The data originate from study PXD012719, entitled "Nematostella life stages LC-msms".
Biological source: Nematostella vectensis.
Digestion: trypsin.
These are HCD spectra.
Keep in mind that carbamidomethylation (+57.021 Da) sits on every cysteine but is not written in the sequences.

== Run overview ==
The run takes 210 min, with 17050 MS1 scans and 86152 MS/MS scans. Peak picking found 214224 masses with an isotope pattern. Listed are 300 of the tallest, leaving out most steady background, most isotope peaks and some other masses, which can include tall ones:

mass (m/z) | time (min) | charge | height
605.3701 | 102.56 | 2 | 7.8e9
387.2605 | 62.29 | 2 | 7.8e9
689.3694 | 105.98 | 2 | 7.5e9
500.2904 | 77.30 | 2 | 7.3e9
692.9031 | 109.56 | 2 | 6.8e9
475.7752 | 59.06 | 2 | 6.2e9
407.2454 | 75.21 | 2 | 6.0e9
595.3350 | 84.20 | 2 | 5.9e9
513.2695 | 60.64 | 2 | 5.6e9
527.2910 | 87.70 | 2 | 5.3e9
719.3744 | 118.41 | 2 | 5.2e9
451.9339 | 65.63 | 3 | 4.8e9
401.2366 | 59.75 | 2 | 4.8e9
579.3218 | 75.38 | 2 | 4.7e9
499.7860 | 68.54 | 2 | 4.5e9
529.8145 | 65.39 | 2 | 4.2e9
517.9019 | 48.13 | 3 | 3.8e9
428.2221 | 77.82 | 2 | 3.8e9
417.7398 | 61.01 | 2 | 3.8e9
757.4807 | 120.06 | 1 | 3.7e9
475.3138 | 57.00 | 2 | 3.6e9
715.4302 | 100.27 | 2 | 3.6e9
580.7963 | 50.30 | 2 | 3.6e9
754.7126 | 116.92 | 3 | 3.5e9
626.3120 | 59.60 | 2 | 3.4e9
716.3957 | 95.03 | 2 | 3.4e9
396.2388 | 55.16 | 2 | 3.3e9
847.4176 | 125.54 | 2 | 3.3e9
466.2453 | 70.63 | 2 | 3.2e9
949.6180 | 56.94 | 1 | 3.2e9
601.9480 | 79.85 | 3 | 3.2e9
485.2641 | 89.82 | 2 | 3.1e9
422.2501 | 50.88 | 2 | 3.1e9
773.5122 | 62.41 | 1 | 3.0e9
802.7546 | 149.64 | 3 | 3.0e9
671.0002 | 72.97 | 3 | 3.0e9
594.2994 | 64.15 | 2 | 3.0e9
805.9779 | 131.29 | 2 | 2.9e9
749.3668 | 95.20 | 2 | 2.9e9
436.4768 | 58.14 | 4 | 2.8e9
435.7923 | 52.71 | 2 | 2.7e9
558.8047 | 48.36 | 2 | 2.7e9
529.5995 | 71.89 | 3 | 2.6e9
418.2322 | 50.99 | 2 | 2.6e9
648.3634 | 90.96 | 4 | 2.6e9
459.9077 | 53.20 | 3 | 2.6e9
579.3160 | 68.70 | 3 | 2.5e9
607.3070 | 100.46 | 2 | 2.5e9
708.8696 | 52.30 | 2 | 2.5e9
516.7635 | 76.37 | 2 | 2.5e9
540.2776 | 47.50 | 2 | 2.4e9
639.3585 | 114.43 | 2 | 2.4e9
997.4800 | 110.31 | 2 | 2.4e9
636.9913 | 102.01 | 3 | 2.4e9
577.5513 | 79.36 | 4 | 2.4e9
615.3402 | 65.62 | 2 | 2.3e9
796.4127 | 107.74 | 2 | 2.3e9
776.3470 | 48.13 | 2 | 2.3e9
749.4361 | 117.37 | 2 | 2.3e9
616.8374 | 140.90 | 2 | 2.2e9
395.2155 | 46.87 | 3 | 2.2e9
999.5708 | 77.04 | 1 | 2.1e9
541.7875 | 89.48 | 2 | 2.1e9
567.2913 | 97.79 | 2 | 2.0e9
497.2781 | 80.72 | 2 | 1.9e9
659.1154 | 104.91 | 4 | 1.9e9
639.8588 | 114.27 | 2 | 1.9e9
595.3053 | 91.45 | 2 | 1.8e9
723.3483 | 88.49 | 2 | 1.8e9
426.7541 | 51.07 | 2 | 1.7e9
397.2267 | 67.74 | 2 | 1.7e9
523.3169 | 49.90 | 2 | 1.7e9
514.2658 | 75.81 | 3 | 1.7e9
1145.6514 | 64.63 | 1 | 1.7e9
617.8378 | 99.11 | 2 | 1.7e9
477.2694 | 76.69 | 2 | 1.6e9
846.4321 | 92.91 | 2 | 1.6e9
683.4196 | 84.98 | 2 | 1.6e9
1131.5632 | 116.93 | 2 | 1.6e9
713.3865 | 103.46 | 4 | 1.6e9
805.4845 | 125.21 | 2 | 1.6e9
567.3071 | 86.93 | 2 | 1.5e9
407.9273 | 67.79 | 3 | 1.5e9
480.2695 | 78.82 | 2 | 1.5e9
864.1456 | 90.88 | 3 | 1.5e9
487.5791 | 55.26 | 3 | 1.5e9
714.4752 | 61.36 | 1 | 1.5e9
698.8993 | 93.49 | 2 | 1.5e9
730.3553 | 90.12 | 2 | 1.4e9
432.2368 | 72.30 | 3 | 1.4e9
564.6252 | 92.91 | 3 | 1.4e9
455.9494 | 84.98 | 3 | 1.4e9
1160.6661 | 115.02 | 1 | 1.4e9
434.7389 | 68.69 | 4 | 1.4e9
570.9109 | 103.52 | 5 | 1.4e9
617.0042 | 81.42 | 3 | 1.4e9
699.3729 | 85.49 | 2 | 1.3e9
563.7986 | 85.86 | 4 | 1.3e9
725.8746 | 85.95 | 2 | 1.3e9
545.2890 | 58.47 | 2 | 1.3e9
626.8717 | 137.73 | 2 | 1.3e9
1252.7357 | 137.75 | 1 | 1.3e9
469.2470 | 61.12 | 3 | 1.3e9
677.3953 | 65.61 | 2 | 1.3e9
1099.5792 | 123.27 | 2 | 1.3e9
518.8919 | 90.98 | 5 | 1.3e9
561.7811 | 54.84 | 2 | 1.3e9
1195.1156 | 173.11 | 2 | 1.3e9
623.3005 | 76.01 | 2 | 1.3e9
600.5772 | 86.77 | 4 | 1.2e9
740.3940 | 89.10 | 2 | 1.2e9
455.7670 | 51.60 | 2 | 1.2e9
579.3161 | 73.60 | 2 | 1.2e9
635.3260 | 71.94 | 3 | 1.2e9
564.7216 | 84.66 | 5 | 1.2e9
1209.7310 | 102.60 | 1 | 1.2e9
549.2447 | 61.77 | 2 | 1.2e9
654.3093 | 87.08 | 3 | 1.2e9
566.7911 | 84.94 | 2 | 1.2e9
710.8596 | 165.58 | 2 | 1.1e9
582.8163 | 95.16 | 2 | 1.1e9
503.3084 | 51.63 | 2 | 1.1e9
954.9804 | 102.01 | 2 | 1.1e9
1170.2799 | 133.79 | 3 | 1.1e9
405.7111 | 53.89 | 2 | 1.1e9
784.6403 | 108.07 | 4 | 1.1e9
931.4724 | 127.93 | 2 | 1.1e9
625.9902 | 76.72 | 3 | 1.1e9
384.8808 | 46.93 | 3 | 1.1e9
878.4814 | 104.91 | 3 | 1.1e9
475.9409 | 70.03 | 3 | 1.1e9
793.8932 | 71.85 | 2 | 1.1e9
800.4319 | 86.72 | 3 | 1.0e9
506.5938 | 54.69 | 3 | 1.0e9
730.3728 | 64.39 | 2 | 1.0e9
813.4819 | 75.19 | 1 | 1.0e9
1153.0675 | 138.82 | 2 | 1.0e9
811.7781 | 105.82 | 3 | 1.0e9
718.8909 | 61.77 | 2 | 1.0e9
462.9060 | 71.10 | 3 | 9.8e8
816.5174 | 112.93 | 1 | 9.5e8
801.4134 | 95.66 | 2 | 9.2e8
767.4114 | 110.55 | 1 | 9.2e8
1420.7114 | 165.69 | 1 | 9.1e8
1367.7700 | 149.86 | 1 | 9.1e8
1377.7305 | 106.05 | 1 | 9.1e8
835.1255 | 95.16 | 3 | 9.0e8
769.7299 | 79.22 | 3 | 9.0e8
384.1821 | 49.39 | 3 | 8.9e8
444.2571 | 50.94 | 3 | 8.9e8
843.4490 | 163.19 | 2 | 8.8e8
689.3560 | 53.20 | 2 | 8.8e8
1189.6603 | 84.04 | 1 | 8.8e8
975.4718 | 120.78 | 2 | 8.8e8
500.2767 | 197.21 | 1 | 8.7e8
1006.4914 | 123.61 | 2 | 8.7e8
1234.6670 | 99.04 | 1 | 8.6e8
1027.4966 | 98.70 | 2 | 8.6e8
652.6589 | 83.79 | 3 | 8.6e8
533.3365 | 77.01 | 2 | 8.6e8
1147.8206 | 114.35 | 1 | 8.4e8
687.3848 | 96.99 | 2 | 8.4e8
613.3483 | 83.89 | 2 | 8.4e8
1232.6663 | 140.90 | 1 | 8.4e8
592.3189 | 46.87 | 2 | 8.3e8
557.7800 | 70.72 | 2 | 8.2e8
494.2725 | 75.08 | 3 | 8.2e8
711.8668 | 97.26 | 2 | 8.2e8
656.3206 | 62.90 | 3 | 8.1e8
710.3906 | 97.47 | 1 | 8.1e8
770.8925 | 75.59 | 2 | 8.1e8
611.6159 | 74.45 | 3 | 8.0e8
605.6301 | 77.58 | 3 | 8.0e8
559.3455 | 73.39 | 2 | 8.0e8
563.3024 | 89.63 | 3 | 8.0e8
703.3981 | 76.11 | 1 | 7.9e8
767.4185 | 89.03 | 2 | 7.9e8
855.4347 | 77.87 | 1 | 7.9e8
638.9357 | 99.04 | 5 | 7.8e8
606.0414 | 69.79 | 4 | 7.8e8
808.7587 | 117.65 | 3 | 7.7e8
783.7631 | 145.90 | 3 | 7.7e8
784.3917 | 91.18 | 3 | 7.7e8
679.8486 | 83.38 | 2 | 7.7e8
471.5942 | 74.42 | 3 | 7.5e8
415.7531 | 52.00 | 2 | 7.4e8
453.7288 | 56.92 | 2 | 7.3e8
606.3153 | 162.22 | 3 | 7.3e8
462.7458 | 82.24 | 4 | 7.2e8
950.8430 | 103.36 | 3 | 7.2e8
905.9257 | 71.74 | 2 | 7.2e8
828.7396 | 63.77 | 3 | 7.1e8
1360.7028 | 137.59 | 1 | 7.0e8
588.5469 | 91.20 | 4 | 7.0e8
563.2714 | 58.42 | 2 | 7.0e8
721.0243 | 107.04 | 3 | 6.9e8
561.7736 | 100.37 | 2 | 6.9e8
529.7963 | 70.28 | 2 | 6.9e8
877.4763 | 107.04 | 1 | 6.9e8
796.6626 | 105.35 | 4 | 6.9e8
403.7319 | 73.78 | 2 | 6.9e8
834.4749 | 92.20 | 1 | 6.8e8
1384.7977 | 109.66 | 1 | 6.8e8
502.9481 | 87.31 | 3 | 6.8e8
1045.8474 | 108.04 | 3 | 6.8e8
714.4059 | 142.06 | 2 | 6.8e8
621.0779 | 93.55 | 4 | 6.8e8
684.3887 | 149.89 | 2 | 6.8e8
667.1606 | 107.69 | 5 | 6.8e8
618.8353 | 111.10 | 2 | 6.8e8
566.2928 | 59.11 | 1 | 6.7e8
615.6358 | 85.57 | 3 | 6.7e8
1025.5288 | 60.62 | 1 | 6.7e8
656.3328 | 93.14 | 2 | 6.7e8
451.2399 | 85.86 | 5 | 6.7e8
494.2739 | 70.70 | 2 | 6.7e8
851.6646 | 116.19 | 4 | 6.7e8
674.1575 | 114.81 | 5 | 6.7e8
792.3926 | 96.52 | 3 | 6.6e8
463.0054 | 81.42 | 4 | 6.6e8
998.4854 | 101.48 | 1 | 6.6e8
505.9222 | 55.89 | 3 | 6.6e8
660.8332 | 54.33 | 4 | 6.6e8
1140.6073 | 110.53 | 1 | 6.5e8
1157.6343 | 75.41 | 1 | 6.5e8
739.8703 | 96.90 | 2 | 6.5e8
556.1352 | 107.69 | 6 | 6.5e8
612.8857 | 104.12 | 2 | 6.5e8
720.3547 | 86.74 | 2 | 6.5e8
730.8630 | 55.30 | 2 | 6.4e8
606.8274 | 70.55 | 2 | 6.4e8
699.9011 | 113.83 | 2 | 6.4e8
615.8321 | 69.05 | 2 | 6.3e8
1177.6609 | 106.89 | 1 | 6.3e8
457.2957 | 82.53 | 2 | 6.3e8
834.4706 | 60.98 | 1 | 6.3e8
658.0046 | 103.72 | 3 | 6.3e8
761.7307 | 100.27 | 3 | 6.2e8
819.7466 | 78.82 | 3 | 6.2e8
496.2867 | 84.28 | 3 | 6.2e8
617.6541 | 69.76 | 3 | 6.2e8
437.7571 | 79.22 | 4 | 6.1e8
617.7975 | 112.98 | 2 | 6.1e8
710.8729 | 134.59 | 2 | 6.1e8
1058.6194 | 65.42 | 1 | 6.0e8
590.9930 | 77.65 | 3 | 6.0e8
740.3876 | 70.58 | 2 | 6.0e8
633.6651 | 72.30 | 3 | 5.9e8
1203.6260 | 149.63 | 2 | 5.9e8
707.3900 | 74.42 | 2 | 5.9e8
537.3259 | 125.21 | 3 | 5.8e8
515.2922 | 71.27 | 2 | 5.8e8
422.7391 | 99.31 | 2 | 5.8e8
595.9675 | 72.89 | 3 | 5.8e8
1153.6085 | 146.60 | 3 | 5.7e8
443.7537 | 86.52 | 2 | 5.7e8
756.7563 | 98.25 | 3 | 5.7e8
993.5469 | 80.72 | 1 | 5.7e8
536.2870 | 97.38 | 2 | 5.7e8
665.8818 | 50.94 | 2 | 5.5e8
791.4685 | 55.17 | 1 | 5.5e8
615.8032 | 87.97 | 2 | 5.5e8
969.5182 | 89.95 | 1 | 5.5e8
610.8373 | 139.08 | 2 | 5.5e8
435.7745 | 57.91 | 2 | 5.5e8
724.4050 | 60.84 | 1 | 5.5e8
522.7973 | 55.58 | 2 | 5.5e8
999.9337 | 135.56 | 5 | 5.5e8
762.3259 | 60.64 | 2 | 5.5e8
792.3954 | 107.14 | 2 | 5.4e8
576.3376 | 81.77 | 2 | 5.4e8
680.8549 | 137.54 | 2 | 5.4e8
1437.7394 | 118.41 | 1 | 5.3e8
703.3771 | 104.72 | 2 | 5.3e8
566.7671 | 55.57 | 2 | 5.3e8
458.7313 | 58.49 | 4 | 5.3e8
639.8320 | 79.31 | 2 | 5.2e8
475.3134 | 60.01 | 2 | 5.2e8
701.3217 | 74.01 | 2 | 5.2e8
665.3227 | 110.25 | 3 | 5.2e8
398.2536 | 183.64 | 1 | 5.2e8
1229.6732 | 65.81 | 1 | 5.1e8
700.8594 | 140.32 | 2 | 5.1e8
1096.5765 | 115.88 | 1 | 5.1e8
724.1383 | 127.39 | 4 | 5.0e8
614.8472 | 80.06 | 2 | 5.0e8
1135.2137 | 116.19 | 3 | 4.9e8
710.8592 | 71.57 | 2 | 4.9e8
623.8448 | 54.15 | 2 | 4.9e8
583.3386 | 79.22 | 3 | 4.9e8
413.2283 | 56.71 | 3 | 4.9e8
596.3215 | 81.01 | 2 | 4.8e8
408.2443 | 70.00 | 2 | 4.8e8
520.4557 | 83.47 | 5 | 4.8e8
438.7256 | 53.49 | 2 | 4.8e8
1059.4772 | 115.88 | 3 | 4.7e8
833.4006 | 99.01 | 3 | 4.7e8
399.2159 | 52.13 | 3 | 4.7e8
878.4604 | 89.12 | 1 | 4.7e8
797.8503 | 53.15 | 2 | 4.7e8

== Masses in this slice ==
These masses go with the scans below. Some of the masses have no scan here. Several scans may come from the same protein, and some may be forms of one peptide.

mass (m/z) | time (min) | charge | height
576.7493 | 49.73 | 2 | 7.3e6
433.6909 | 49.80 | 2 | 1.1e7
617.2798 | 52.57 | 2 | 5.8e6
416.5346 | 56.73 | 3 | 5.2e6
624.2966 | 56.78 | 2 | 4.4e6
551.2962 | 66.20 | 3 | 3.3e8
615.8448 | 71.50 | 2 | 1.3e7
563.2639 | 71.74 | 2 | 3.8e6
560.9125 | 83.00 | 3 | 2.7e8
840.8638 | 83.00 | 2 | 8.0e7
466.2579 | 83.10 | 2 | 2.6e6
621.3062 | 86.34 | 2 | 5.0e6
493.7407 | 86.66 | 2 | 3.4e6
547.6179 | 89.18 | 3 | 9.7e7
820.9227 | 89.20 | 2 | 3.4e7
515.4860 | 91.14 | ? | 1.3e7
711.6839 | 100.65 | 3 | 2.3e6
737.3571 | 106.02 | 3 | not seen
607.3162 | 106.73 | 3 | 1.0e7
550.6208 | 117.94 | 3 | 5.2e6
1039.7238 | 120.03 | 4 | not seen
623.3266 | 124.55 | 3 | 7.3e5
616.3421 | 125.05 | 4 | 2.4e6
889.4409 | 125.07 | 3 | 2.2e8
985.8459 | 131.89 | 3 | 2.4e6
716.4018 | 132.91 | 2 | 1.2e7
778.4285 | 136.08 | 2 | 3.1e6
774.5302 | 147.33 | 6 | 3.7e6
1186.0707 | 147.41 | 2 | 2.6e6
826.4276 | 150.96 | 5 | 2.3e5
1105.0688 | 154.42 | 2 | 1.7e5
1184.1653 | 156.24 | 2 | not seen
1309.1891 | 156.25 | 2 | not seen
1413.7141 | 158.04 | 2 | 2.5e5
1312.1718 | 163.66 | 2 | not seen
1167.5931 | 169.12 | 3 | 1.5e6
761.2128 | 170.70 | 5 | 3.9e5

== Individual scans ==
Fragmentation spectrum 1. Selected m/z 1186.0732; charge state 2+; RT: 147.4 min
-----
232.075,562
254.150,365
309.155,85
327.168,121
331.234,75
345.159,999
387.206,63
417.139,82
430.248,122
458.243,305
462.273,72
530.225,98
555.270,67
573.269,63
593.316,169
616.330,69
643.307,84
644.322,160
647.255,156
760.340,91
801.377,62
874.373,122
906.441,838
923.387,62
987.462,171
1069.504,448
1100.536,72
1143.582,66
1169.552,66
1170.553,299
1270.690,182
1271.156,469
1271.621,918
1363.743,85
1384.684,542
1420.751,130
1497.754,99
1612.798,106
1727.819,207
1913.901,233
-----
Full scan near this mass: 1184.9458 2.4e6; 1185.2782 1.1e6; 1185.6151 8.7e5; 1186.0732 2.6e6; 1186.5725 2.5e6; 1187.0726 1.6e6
Likeliest peptide: ACLIWDDILTTYPTDMMAIK, confident, 99%
Identified fragments:
345.159 b3
906.441 y8
232.075 b2
1384.684 y12
1069.504 y9
458.243 b4
1170.553 y10
1913.901 y16
1727.819 y15
987.462 b8
593.316 y5
644.322 b5
647.255 int PTDMMA
430.248 a4
874.373 b7
1612.798 y14
530.225 int IWDD
417.139 int WDD
331.234 y3
1100.536 b9
462.273 y4
616.330 a5
387.206 int CLI

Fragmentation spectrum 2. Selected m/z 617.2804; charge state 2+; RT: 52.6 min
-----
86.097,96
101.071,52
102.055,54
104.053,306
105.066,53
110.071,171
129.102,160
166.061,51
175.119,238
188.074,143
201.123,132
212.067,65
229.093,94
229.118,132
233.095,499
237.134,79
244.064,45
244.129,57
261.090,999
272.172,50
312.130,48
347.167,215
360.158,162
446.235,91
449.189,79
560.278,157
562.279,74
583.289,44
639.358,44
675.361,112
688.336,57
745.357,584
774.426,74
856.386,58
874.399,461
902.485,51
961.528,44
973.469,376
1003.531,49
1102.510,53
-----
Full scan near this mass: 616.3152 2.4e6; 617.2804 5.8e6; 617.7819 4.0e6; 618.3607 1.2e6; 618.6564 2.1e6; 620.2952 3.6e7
Likeliest peptide: MEVEGQNVGDR, confident, 99%
Identified fragments:
261.090 b2
745.357 y7
233.095 a2
874.399 y8
973.469 y9
104.053 immonium M
175.119 y1
347.167 y3
360.158 b3
560.278 y5
229.118 int EV
201.123 int EV-CO
446.235 y4
856.386 y8-H2O
688.336 y6
102.055 immonium E
1102.510 y10
101.071 immonium Q

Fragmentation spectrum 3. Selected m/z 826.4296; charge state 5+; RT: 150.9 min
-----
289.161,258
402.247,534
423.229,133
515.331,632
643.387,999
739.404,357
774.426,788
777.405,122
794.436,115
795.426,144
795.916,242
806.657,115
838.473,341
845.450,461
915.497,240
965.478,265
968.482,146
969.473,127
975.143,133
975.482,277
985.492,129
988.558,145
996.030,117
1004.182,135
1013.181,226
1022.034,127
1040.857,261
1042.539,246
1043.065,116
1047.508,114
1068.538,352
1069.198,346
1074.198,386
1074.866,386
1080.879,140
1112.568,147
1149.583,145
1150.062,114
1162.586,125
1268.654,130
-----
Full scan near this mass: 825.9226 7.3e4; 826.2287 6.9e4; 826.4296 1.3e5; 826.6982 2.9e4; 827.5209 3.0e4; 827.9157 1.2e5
Likeliest peptide: IDRPSGIVTFSSNKSPNEILNEWSHNLTTLMQLLNR selected as M+3, probable, 85%; none of these, unlikely, 15%
Identified fragments:
643.387 y5
774.426 y6
515.331 y4
402.247 y3
739.404 b7
838.473 b8
975.482 b26(3+) iso1
965.478 b18(2+)
289.161 y2
988.558 y8
795.426 b15(2+)
975.143 b26(3+)
1268.654 y21(2+)
985.492 y16(2+)
1022.034 b19(2+)

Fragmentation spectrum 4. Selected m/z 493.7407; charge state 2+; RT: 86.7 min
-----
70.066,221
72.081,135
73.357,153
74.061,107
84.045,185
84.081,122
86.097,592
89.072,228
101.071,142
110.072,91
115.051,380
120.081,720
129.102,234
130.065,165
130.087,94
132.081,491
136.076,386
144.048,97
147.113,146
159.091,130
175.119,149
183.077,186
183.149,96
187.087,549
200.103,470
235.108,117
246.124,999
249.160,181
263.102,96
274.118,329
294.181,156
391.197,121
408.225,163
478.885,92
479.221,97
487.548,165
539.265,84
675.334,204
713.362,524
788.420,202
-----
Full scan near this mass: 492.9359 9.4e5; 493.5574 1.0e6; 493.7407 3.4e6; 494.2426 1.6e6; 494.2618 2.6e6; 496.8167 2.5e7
Likeliest peptide: SWGTFNFK, confident, 99%
Identified fragments:
246.124 a2
120.081 immonium F
713.362 y6
274.118 b2
129.102 y1-H2O
408.225 y3
294.181 y2
147.113 y1
159.091 immonium W
84.081 immonium K-NH3
391.197 y3-NH3
74.061 immonium T
130.087 y1-NH3

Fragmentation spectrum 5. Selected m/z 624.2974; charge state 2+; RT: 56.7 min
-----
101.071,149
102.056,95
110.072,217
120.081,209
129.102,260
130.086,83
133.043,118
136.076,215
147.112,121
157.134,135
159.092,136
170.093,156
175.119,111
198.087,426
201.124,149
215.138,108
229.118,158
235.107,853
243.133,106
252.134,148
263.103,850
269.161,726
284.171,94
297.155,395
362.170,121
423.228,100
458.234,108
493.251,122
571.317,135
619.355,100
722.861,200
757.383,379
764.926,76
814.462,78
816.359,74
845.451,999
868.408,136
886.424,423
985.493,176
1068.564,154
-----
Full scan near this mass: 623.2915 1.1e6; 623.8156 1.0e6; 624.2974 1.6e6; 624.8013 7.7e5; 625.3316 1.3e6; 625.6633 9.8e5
Likeliest peptide: DFVEGEISSHK, confident, 99%
Identified fragments:
235.107 a2
263.103 b2
886.424 y8
757.383 y7
129.102 y1-H2O
110.072 immonium H
120.081 immonium F
985.493 y9
229.118 int VE
201.124 int IS
868.408 y8-H2O
571.317 y5
493.251 y9(2+)
362.170 b3
147.112 y1
458.234 y4
215.138 int EI-CO
243.133 int EI
102.056 immonium E
284.171 y2
130.086 y1-NH3

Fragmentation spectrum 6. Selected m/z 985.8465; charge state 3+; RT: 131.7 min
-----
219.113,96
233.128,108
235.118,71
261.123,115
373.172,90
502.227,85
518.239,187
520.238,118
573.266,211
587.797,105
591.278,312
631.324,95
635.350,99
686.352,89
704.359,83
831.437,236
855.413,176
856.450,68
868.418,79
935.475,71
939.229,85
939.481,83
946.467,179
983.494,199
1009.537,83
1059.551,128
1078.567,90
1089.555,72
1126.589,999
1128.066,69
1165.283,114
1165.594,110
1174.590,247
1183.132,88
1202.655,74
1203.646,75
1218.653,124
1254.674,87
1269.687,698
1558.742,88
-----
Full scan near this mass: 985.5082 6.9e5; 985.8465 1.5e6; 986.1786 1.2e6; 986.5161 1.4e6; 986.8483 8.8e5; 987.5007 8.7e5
Likeliest peptide: AFTEAAIPHFSSGELKPLIDSILPMDR, probable, 90%
Identified fragments:
1126.589 y20(2+)
1269.687 y11
591.278 b6
831.437 y7
573.266 b6-H2O
518.239 y4
946.467 y8
1059.551 y9
1218.653 y22(2+)
520.238 b5
635.350 y11(2+)
219.113 b2
631.324 y5
373.172 int TEAA
686.352 b7-H2O
1558.742 b15
1183.132 y21(2+)
502.227 b5-H2O
1009.537 y18(2+)
704.359 b7
235.118 int PH

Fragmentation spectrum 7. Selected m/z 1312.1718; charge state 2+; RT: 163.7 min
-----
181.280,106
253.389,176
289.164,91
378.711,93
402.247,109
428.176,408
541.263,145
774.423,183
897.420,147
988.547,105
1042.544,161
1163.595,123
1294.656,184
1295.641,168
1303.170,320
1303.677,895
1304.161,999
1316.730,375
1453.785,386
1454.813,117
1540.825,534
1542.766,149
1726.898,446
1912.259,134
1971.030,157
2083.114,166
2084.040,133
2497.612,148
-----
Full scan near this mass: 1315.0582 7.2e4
Likeliest peptide: SPNEILNEWSHNLTTLMQLLNR, probable, 90%
Identified fragments:
1303.677 parent-NH3(2+)
1540.825 y13
1726.898 y14
428.176 b4
1453.785 y12
1316.730 y11
1303.170 parent-H2O(2+)
774.423 y6
2083.114 y17
897.420 b8
541.263 b5
402.247 y3
988.547 y8
289.164 y2

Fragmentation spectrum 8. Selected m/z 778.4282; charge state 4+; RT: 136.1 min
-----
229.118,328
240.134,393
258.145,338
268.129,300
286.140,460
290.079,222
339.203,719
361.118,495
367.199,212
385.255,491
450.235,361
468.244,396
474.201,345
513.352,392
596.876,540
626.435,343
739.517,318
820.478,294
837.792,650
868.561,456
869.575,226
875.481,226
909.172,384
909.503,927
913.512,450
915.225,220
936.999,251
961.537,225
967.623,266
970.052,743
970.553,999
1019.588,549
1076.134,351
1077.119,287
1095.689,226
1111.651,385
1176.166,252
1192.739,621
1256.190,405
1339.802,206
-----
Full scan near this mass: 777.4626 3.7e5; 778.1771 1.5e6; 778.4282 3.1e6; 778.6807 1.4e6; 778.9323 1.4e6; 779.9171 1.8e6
Likeliest peptide: EVGVTLCEALVLADKGDFPGAVELLKPIR selected as M+1, confident, 99%
Identified fragments:
970.553 y18(2+) iso1
970.052 y18(2+)
837.792 y23(3+)
1192.739 y11
1019.588 y19(2+)
596.876 y11(2+)
361.118 int CEA
385.255 y3
286.140 b3
868.561 y7
913.512 y17(2+)
1256.190 y23(2+)
468.244 b5-H2O
513.352 y4
1111.651 y21(2+)
1076.134 y20(2+)
474.201 int LCEA
626.435 y5
258.145 a3
229.118 b2
739.517 y6
268.129 b3-H2O
820.478 y15(2+)
967.623 y8
1176.166 y22(2+)
1095.689 y10
875.481 y24(3+)
961.537 y18-NH3(2+)
290.079 int CE
367.199 b4-H2O
1339.802 y12

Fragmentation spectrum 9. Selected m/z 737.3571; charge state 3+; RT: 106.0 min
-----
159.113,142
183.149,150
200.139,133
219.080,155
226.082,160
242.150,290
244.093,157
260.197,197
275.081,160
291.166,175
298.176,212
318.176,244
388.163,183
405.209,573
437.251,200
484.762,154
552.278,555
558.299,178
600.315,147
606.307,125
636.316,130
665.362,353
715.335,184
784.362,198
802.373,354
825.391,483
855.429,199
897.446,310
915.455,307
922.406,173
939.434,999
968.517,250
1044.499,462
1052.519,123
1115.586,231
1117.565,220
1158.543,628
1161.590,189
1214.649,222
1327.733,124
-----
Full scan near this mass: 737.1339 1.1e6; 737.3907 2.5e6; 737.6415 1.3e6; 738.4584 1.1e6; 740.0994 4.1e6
Likeliest peptide: SVLHYDSLENINCLFSGNK, confident, 99%
Identified fragments:
939.434 y8
1158.543 b10
405.209 y4
552.278 y5
825.391 y7
1044.499 b9
802.373 b7
665.362 y6
897.446 b8-H2O
915.455 b8
318.176 y3
437.251 b4
784.362 b7-H2O
715.335 b6
388.163 int INC
922.406 y8-NH3
226.082 int EN-H2O
275.081 int NC
244.093 int EN
600.315 b5
159.113 a2
636.316 b11(2+)
1052.519 y9

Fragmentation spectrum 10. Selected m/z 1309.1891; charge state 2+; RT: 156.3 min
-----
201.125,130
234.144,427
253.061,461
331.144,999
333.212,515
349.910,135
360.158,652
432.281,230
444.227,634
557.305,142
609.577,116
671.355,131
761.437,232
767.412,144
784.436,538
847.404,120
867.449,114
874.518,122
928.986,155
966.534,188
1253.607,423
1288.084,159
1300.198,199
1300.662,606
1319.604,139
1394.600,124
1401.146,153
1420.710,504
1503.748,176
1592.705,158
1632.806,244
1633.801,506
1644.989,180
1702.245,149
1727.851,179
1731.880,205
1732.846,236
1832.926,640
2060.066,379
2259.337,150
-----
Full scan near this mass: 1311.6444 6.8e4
Likeliest peptide: MAQLLNLTVEESEHFLSELVVSK selected as M+1, confident, 99%
Identified fragments:
331.144 b3
1832.926 y16
444.227 b4
784.436 b7
333.212 y3
1633.801 y14 iso1
234.144 y2
2060.066 y18
1632.806 y14
761.437 y7
432.281 y4
1731.880 y15
966.534 b9-H2O
1503.748 y13
767.412 b7-NH3
557.305 b5
671.355 b6
201.125 int TV
874.518 y8

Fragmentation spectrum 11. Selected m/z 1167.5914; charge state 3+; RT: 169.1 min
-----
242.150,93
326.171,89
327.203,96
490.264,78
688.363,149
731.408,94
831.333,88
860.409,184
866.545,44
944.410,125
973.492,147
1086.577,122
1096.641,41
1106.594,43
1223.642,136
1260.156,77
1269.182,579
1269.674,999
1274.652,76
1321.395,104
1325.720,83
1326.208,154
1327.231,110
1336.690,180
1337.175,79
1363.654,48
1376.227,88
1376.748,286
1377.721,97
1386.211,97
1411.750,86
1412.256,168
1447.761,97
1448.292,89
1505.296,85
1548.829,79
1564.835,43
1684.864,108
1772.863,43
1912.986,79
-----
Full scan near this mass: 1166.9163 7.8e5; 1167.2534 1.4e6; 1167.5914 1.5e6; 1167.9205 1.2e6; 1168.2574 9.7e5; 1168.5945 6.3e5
Likeliest peptide: GMSQSDAATIPEVWLTSFQLLHLLGDIQQGDK selected as M+2, probable, 85%; none of these, unlikely, 15%
Identified fragments:
1269.674 y22(2+) iso1
1269.182 y22(2+)
860.409 y8
1412.256 y25(2+) iso1
688.363 y6
973.492 y9
1223.642 y11
944.410 b10-H2O
1086.577 y10
326.171 int PEV
1376.227 y24(2+)
831.333 b9-H2O
1411.750 y25(2+)
1325.720 y23(2+)
1912.986 y17
1260.156 y22-H2O(2+)
1106.594 y19(2+)

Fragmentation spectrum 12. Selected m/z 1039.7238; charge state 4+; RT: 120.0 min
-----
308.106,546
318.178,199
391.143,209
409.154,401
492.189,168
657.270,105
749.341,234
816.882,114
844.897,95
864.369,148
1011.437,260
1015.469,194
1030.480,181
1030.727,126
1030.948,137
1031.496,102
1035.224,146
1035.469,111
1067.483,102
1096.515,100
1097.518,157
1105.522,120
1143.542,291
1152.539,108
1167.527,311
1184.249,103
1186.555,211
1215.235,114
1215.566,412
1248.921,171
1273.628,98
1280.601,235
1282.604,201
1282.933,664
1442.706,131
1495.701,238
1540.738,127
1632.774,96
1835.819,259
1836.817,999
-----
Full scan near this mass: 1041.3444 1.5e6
Likeliest peptide: CFTTSELMN[+0.9840]WAHVQQQYGPELHGSALGVFDTNTDNGK selected as M+2, unlikely, 35%; CFTTSELMNWAHVQQQYGPELHGSALGVFDTNTDNGK selected as M+3, unlikely, 25%; CFTTSELMNWAHVQQQ[+0.9840]YGPELHGSALGVFDTNTDNGK selected as M+2, unlikely, 10%; CFTTSELMNWAHVQQ[+0.9840]QYGPELHGSALGVFDTNTDNGK selected as M+2, unlikely, 10%; none of these, unlikely, 20%
The extra dalton could be deamidation or an isotope peak.
Identified fragments for the first candidate:
1282.933 y35(3+)
308.106 b2
1215.566 y33(3+)
409.154 b3
1167.527 y11
1143.542 y31(3+)
1011.437 y9
1495.701 y15
1280.601 y12
749.341 y7
1186.555 y32(3+)
391.143 b3-H2O
318.178 y3
1015.469 b27(3+)
492.189 b4-H2O
1097.518 b29(3+)
864.369 y8
816.882 y16(2+)
1096.515 y21(2+)
1632.774 y16

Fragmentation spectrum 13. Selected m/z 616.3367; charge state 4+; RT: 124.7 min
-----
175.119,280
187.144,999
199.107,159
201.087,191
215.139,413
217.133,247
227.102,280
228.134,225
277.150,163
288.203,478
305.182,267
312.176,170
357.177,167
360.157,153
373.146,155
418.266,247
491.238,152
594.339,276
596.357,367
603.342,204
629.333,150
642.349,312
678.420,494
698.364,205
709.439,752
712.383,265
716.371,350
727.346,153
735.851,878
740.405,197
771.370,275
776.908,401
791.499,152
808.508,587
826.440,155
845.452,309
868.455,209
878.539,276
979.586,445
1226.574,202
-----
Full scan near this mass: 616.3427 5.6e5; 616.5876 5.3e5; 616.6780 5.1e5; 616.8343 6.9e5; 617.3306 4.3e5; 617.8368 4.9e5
Likeliest peptide: HVVLFLVLAPFDNEQSDLLHR, confident, 99%
Identified fragments:
735.851 y12(2+)
709.439 b6
808.508 b7
596.357 b5
175.119 y1
771.370 y13(2+)
868.455 y7
1226.574 y10
740.405 y6
312.176 y2
360.157 int PFD

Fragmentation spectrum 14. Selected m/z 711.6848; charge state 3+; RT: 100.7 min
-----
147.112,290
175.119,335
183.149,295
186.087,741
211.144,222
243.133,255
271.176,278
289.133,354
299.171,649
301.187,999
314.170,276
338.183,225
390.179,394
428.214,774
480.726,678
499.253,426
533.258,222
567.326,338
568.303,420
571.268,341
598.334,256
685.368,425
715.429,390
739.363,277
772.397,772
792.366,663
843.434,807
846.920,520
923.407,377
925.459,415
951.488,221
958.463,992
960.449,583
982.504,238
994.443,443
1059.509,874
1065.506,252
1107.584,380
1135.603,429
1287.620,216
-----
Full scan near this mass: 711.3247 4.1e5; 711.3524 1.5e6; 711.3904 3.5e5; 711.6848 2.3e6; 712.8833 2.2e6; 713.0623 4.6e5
Likeliest peptide: CKTPGSTLDLTDASSFLYR selected as M+1, confident, 99%
Identified fragments:
958.463 y8
1059.509 y9
843.434 y7
772.397 y6
480.726 b9(2+)
960.449 b9
685.368 y5
390.179 b3
289.133 b2
571.268 int PGSTLD
175.119 y1
598.334 y4
338.183 y2
1287.620 y11

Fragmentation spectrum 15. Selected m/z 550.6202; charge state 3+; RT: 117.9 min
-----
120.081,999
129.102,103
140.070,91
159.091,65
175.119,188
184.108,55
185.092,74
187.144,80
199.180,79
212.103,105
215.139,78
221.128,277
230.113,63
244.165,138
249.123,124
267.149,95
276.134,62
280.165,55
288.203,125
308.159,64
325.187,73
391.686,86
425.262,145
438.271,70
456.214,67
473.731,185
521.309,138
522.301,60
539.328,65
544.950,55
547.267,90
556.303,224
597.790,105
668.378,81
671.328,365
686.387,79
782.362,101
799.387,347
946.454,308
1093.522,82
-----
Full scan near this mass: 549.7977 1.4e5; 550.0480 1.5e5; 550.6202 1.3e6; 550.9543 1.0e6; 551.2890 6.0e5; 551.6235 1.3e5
Likeliest peptide: QTLLTFFQDMHIR, confident, 99%
Identified fragments:
120.081 immonium F
671.328 y5
799.387 y6
946.454 y7
221.128 int TF-CO
556.303 y4
175.119 y1
473.731 y7(2+)
425.262 y3
288.203 y2
249.123 int TF
212.103 b2-H2O
597.790 y9(2+)
782.362 y6-NH3
547.267 y8(2+)
391.686 y6-NH3(2+)
1093.522 y8
187.144 int TL-CO
686.387 b6-H2O
215.139 int TL
325.187 b3-H2O
438.271 b4-H2O
230.113 b2
276.134 int FQ
544.950 parent-NH3(3+)

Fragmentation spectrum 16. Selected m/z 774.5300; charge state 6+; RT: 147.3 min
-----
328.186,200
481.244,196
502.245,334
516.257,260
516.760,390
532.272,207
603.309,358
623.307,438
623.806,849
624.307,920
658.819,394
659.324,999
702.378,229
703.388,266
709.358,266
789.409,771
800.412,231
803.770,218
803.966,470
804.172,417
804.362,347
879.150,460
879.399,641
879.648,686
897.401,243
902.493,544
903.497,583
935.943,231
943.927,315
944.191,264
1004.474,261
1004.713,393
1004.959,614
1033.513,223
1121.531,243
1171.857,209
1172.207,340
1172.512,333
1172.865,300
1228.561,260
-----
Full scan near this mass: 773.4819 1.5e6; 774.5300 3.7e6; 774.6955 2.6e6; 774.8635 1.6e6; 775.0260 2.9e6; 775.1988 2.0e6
Likeliest peptide: no confident match

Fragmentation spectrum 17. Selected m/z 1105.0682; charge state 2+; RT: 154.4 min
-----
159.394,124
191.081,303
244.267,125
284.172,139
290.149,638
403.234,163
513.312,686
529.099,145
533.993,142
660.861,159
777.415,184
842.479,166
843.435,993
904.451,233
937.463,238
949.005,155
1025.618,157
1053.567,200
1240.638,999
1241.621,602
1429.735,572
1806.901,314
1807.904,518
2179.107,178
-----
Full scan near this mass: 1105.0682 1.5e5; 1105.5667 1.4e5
Likeliest peptide: [+43.0058]-FVLPTDGPVPWDTEVPGAIR, possible, 40%; none of these, possible, 60%
Identified fragments:
1240.638 y11
513.312 y5
290.149 b2
1807.904 y17 iso1
1806.901 y17
191.081 b1
842.479 y8
403.234 b3

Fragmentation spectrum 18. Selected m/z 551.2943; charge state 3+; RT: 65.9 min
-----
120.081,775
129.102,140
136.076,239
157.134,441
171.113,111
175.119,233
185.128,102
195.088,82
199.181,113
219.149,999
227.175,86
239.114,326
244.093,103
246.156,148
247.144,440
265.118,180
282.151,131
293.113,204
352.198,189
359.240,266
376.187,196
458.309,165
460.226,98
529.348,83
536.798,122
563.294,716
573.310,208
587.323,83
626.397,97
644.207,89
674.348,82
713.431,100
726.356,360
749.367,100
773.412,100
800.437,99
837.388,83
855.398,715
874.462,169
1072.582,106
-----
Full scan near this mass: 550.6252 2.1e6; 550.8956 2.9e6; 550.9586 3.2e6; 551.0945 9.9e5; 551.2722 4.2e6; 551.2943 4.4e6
Likeliest peptide: AIYETPIITEDKEK selected as M+2, likely, 75%; none of these, unlikely, 25%
Identified fragments:
157.134 a2
136.076 immonium Y
129.102 y1-H2O
536.798 y9(2+)
1072.582 y9
185.128 b2
749.367 y6
587.323 y10(2+)

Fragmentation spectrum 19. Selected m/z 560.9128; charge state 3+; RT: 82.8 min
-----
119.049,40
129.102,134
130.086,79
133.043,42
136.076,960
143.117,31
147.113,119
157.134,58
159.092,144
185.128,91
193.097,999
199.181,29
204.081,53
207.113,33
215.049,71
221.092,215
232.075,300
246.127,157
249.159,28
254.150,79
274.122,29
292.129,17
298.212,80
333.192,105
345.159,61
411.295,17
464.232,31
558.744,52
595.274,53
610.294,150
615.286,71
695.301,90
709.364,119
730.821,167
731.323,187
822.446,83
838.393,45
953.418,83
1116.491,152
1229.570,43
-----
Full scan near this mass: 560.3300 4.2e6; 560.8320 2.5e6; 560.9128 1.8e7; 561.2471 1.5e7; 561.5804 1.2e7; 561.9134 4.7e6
Likeliest peptide: GYACIYDKDMMWK, confident, 99%
Identified fragments:
193.097 a2
136.076 immonium Y
232.075 int AC
221.092 b2
731.323 y11(2+) iso1
730.821 y11(2+)
1116.491 y8
159.092 immonium W
129.102 y1-H2O
147.113 y1
333.192 y2
695.301 y10(2+)
953.418 y7
130.086 y1-NH3
615.286 y9(2+)
345.159 int ACI
595.274 y4
204.081 int AC-CO
558.744 y8(2+)
838.393 y6
1229.570 y9
133.043 immonium C(cam)
464.232 y3
274.122 b3-H2O
292.129 b3

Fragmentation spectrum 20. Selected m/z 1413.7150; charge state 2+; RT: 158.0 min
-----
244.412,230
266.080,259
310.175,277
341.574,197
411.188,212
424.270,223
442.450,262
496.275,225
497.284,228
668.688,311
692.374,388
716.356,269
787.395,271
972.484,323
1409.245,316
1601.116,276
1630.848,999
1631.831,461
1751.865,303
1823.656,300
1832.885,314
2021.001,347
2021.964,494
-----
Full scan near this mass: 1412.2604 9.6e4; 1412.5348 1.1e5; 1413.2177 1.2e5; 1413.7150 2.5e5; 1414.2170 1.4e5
Likeliest peptide: VFFGQLLGMSDPLSFTLGQAGYSVYK selected as M+1, probable, 90%
Identified fragments:
1630.848 y15
2021.964 b19-NH3
692.374 b6
2021.001 y19
972.484 y9
1832.885 y17
310.175 y2
787.395 y7
716.356 y6
496.275 y4

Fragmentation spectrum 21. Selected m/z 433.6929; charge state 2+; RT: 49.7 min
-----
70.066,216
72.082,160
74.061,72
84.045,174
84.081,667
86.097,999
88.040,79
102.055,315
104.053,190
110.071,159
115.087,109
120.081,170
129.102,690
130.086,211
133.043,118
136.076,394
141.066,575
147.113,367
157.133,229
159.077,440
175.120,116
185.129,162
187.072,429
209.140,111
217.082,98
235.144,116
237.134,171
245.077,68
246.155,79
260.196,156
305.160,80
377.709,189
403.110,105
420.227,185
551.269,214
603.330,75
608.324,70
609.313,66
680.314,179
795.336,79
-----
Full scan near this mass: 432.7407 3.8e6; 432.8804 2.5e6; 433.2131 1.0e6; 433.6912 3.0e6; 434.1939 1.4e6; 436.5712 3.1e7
Likeliest peptide: ADEMCLK, confident, 99%
Identified fragments:
86.097 immonium L/I
129.102 y1-H2O
84.081 immonium K-NH3
159.077 a2
187.072 b2
147.113 y1
102.055 immonium E
551.269 y4
130.086 y1-NH3
104.053 immonium M
420.227 y3
680.314 y5
84.045 immonium E-H2O
260.196 y2
133.043 immonium C(cam)
795.336 y6
88.040 immonium D

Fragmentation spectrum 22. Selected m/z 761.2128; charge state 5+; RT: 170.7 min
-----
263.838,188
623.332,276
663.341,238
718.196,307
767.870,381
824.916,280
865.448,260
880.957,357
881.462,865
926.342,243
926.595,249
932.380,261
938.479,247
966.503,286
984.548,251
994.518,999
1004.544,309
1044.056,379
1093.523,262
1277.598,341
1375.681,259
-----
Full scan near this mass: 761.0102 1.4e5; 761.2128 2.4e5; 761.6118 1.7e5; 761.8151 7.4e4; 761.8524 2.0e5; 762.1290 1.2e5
Likeliest peptide: LIDFFVRPEILEELVNLIIKEPEEDFDEKLR selected as M+1, possible, 60%; none of these, possible, 40%
Identified fragments:
994.518 y16(2+)
881.462 y14(2+) iso1
767.870 y12(2+)
1044.056 y17(2+)
880.957 y14(2+)
1277.598 y10
663.341 y16(3+)

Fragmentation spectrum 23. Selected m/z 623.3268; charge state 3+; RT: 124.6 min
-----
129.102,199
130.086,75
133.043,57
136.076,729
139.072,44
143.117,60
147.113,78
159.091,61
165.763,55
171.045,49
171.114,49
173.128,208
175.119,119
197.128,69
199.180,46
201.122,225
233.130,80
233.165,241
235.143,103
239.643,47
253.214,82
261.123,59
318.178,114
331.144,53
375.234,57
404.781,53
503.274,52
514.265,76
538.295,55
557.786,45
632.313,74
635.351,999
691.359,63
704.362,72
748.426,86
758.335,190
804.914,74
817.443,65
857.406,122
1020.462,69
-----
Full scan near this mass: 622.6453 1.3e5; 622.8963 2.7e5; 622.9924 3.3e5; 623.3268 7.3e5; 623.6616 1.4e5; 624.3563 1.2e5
Likeliest peptide: YVPYGPVEDVLPYLSR selected as M+1, probable, 90%
Identified fragments:
635.351 y5
136.076 immonium Y
201.122 int LS
173.128 int LS-CO
175.119 y1
318.178 y5(2+)
235.143 a2
748.426 y6
233.130 int PY-CO
514.265 int PYGPV
1020.462 b9
197.128 int VP
261.123 int PY
375.234 y3
538.295 y4

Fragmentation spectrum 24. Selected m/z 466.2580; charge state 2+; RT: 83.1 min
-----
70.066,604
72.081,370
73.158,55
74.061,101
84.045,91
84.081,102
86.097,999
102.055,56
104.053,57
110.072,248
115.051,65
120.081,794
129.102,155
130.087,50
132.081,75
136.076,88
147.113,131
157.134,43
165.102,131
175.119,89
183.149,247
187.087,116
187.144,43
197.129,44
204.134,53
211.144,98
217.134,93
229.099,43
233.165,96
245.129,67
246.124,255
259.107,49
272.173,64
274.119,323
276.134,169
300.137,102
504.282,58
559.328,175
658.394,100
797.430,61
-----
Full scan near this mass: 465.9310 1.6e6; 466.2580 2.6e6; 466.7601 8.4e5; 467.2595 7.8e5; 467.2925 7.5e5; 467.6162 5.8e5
Likeliest peptide: SWVPMAIK, probable, 90%
Identified fragments:
86.097 immonium L/I
70.066 immonium P
72.081 immonium V
274.119 b2
246.124 a2
559.328 y5
129.102 y1-H2O
147.113 y1
300.137 int PMA
84.081 immonium K-NH3
658.394 y6
104.053 immonium M
130.087 y1-NH3
197.129 int VP
229.099 int PM

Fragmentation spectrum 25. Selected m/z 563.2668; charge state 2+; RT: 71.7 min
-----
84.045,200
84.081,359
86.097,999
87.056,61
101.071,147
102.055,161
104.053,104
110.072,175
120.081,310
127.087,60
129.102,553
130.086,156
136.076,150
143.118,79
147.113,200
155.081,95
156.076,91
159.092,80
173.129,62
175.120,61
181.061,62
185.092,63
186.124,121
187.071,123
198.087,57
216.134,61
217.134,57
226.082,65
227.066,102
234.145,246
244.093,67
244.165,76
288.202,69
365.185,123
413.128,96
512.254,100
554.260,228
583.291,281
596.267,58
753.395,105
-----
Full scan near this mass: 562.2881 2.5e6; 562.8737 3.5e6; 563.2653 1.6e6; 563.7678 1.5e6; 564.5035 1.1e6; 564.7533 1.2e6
Likeliest peptide: QDEGIAFMSK, confident, 99%
Identified fragments:
86.097 immonium L/I
129.102 y1-H2O
84.081 immonium K-NH3
120.081 immonium F
583.291 y5
234.145 y2
554.260 parent-H2O(2+)
84.045 immonium E-H2O
147.113 y1
102.055 immonium E
130.086 y1-NH3
101.071 a1
365.185 y3
187.071 int EG
753.395 y7
104.053 immonium M
227.066 b2-NH3
512.254 y4
413.128 b4-NH3
244.093 b2
226.082 b2-H2O
216.134 y2-H2O
596.267 b6-H2O

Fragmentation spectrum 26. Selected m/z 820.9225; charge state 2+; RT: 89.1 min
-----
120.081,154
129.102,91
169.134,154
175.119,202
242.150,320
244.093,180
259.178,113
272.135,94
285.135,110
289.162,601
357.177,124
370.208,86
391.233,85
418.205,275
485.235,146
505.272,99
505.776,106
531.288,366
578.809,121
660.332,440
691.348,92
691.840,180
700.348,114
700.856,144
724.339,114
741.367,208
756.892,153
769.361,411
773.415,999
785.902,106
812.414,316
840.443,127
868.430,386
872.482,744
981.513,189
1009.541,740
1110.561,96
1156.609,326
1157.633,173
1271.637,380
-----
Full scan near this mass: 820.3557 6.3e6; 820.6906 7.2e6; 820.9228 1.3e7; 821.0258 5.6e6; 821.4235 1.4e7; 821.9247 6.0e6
Likeliest peptide: AGLQDFHVIEIENR, confident, 99%
Identified fragments:
773.415 y6
872.482 y7
1009.541 y8
289.162 y2
660.332 y5
769.361 b7
868.430 b8
1271.637 y10
531.288 y4
1156.609 y9
242.150 b3
812.414 parent-NH3(2+)
418.205 y3
741.367 a7
175.119 y1
981.513 b9
244.093 int QD
691.840 y11-NH3(2+)
120.081 immonium F
756.892 y12(2+)
485.235 b5
700.856 y11(2+) iso1
357.177 int LQD
578.809 y9(2+)
700.348 y11(2+)
285.135 int FH
505.776 y8(2+) iso1
505.272 y8(2+)
1110.561 b10
272.135 y2-NH3
691.348 y11-H2O(2+)
370.208 b4

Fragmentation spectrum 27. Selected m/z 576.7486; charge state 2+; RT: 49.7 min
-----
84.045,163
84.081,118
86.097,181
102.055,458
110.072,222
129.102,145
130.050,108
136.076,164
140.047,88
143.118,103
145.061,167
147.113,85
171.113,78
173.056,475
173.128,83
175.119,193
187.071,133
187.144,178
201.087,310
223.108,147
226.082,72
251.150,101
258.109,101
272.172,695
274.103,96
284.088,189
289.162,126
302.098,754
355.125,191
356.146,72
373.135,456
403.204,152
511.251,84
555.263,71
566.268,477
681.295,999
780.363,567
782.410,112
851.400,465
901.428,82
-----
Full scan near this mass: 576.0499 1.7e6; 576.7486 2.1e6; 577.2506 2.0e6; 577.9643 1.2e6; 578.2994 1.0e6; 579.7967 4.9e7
Likeliest peptide: EGDAVDYNGGR, likely, 75%; none of these, unlikely, 25%
Identified fragments:
681.295 y6
302.098 b3
780.363 y7
566.268 y5
173.056 int GD
851.400 y8
102.055 a1
373.135 b4
175.119 y1
355.125 b4-H2O
284.088 b3-H2O
145.061 int GD-CO
136.076 immonium Y
84.045 immonium E-H2O
403.204 y4
187.071 b2
289.162 y3
143.118 int AV-CO
274.103 a3
171.113 int AV

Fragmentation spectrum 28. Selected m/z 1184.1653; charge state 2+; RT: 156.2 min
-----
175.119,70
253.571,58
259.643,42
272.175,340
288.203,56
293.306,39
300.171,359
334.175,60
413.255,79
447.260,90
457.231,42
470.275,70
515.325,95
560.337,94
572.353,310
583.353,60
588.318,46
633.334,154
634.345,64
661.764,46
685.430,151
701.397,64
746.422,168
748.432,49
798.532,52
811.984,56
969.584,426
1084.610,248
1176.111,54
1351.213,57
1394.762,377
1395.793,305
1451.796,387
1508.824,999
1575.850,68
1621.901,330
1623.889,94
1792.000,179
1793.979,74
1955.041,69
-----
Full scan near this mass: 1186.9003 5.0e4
Likeliest peptide: WILYGLLGGPNVDGNLLGQVLR, confident, 99%
Identified fragments:
1508.824 y15
969.584 y9
1451.796 y14
1394.762 y13
300.171 b2
272.175 a2
1621.901 y16
572.353 y5
1084.610 y10
1792.000 y18
746.422 b6
633.334 b5
685.430 y6
515.325 y4
447.260 int ILYG
413.255 b3
175.119 y1
1955.041 y19
334.175 int LYG
288.203 y2
798.532 y7

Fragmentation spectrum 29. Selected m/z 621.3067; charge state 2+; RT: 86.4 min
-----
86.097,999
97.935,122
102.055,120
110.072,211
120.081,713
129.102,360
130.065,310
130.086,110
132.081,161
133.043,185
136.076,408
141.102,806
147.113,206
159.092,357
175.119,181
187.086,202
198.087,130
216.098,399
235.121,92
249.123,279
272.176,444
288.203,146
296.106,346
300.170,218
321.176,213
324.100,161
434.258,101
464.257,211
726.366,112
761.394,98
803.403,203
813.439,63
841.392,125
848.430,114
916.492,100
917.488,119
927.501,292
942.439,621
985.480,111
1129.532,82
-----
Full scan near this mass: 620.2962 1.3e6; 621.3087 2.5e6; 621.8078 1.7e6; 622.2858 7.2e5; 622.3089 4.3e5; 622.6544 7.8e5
Likeliest peptide: LWTDEYLSSK, confident, 99%
Identified fragments:
86.097 immonium L/I
942.439 y8
272.176 a2
136.076 immonium Y
129.102 y1-H2O
159.092 immonium W
300.170 b2
321.176 y3
147.113 y1
841.392 y7
102.055 immonium E
726.366 y6
130.086 y1-NH3
434.258 y4

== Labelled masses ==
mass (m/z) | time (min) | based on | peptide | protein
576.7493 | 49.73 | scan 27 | EGDAVDYNGGR (uncertain) | -
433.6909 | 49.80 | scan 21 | ADEMCLK | ShKT domain-containing protein (A7RH73)
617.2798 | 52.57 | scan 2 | MEVEGQNVGDR | Tetratricopeptide repeat protein 38 (A7RFK6)
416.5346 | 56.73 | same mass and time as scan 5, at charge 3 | DFVEGEISSHK | Glutaredoxin-2, mitochondrial (A7SJ69)
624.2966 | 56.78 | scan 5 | DFVEGEISSHK | Glutaredoxin-2, mitochondrial (A7SJ69)
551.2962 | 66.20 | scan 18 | AIYETPIITEDKEK selected as M+2 (uncertain) | PCI domain-containing protein (A7SCN9), if the peptide is right
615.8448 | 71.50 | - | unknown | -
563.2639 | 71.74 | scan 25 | QDEGIAFMSK | Tetratricopeptide repeat protein 38 (A7RFK6)
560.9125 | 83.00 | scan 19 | GYACIYDKDMMWK | ShKT domain-containing protein (A7RH73)
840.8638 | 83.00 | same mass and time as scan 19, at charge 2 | GYACIYDKDMMWK | ShKT domain-containing protein (A7RH73)
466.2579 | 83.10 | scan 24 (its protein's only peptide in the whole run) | SWVPMAIK | Uncharacterized protein (A7T9Q4) (rests on one peptide)
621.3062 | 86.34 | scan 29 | LWTDEYLSSK | JmjC domain-containing protein (A7SGD8)
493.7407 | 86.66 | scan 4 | SWGTFNFK | JmjC domain-containing protein (A7SGD8)
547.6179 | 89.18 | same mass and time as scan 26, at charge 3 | AGLQDFHVIEIENR | Glutaredoxin-2, mitochondrial (A7SJ69)
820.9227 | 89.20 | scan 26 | AGLQDFHVIEIENR | Glutaredoxin-2, mitochondrial (A7SJ69)
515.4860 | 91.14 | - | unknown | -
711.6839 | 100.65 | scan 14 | CKTPGSTLDLTDASSFLYR selected as M+1 | Tetratricopeptide repeat protein 38 (A7RFK6)
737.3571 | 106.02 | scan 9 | SVLHYDSLENINCLFSGNK | JmjC domain-containing protein (A7SGD8)
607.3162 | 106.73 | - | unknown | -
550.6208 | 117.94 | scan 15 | QTLLTFFQDMHIR | Protein OSCP1 (A7SRX4)
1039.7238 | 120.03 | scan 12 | CFTTSELMN[+0.9840]WAHVQQQYGPELHGSALGVFDTNTDNGK selected as M+2 (only a guess) | PCI domain-containing protein (A7SCN9), if the peptide is right
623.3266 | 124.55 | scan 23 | YVPYGPVEDVLPYLSR selected as M+1 | Proline dehydrogenase (A7SEU7)
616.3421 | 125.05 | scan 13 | HVVLFLVLAPFDNEQSDLLHR | PCI domain-containing protein (A7SCN9)
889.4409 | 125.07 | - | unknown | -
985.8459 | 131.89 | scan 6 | AFTEAAIPHFSSGELKPLIDSILPMDR | Enoyl reductase (ER) domain-containing protein (A7T010)
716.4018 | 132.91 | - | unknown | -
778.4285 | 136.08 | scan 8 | EVGVTLCEALVLADKGDFPGAVELLKPIR selected as M+1 | Tetratricopeptide repeat protein 38 (A7RFK6)
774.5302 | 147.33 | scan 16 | unknown | -
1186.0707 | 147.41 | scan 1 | ACLIWDDILTTYPTDMMAIK | Tetratricopeptide repeat protein 38 (A7RFK6)
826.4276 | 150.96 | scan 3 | IDRPSGIVTFSSNKSPNEILNEWSHNLTTLMQLLNR selected as M+3 | PCI domain-containing protein (A7SCN9)
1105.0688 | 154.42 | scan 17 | [+43.0058]-FVLPTDGPVPWDTEVPGAIR (only a guess) | Protein OSCP1 (A7SRX4), if the peptide is right
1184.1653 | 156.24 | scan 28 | WILYGLLGGPNVDGNLLGQVLR | Enoyl reductase (ER) domain-containing protein (A7T010)
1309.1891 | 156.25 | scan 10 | MAQLLNLTVEESEHFLSELVVSK selected as M+1 | a variant or close relative of PCI domain-containing protein (A7SCN9)
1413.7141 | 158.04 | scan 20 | VFFGQLLGMSDPLSFTLGQAGYSVYK selected as M+1 | Proline dehydrogenase (A7SEU7)
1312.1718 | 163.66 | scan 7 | SPNEILNEWSHNLTTLMQLLNR | PCI domain-containing protein (A7SCN9)
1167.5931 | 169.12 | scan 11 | GMSQSDAATIPEVWLTSFQLLHLLGDIQQGDK selected as M+2 | Enoyl reductase (ER) domain-containing protein (A7T010)
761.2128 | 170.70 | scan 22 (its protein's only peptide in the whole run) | LIDFFVRPEILEELVNLIIKEPEEDFDEKLR selected as M+1 (uncertain) | Serine/threonine-protein phosphatase 6 regulatory subunit 3 (A7SX83), if the peptide is right (rests on one peptide)

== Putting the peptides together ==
- Scans 1, 2, 8, 14 and 25: 5 peptides of Tetratricopeptide repeat protein 38 (NEMVEDRAFT_v1g157950, A7RFK6). These scans cover residues 123-142, 226-235, 279-308 and 369-397 of its 463 residues.
- Scans 3, 7, 10 and 13: 4 peptides of PCI domain-containing protein (NEMVEDRAFT_v1g113443, A7SCN9) or of its close relatives. Scans 12 and 18 may belong here too.
- Scans 4, 9 and 29: 3 peptides of JmjC domain-containing protein (NEMVEDRAFT_v1g245101, A7SGD8). These scans cover residues 77-86, 103-110 and 166-184 of its 403 residues.
- Scans 5 and 26: 2 peptides of Glutaredoxin-2, mitochondrial (NEMVEDRAFT_v1g227249, A7SJ69). These scans cover residues 9-19 and 41-54 of its 108 residues.
- Scans 6, 11 and 28: 3 peptides of Enoyl reductase (ER) domain-containing protein (NEMVEDRAFT_v1g220205, A7T010). These scans cover residues 111-142, 234-255 and 279-305 of its 334 residues.
- Scans 19 and 21: 2 peptides of ShKT domain-containing protein (NEMVEDRAFT_v1g238243, A7RH73). These scans cover residues 42-48 and 81-93 of its 107 residues.
- Scans 20 and 23: 2 peptides of Proline dehydrogenase (NEMVEDRAFT_v1g115782, A7SEU7). These scans cover residues 459-500 of its 538 residues.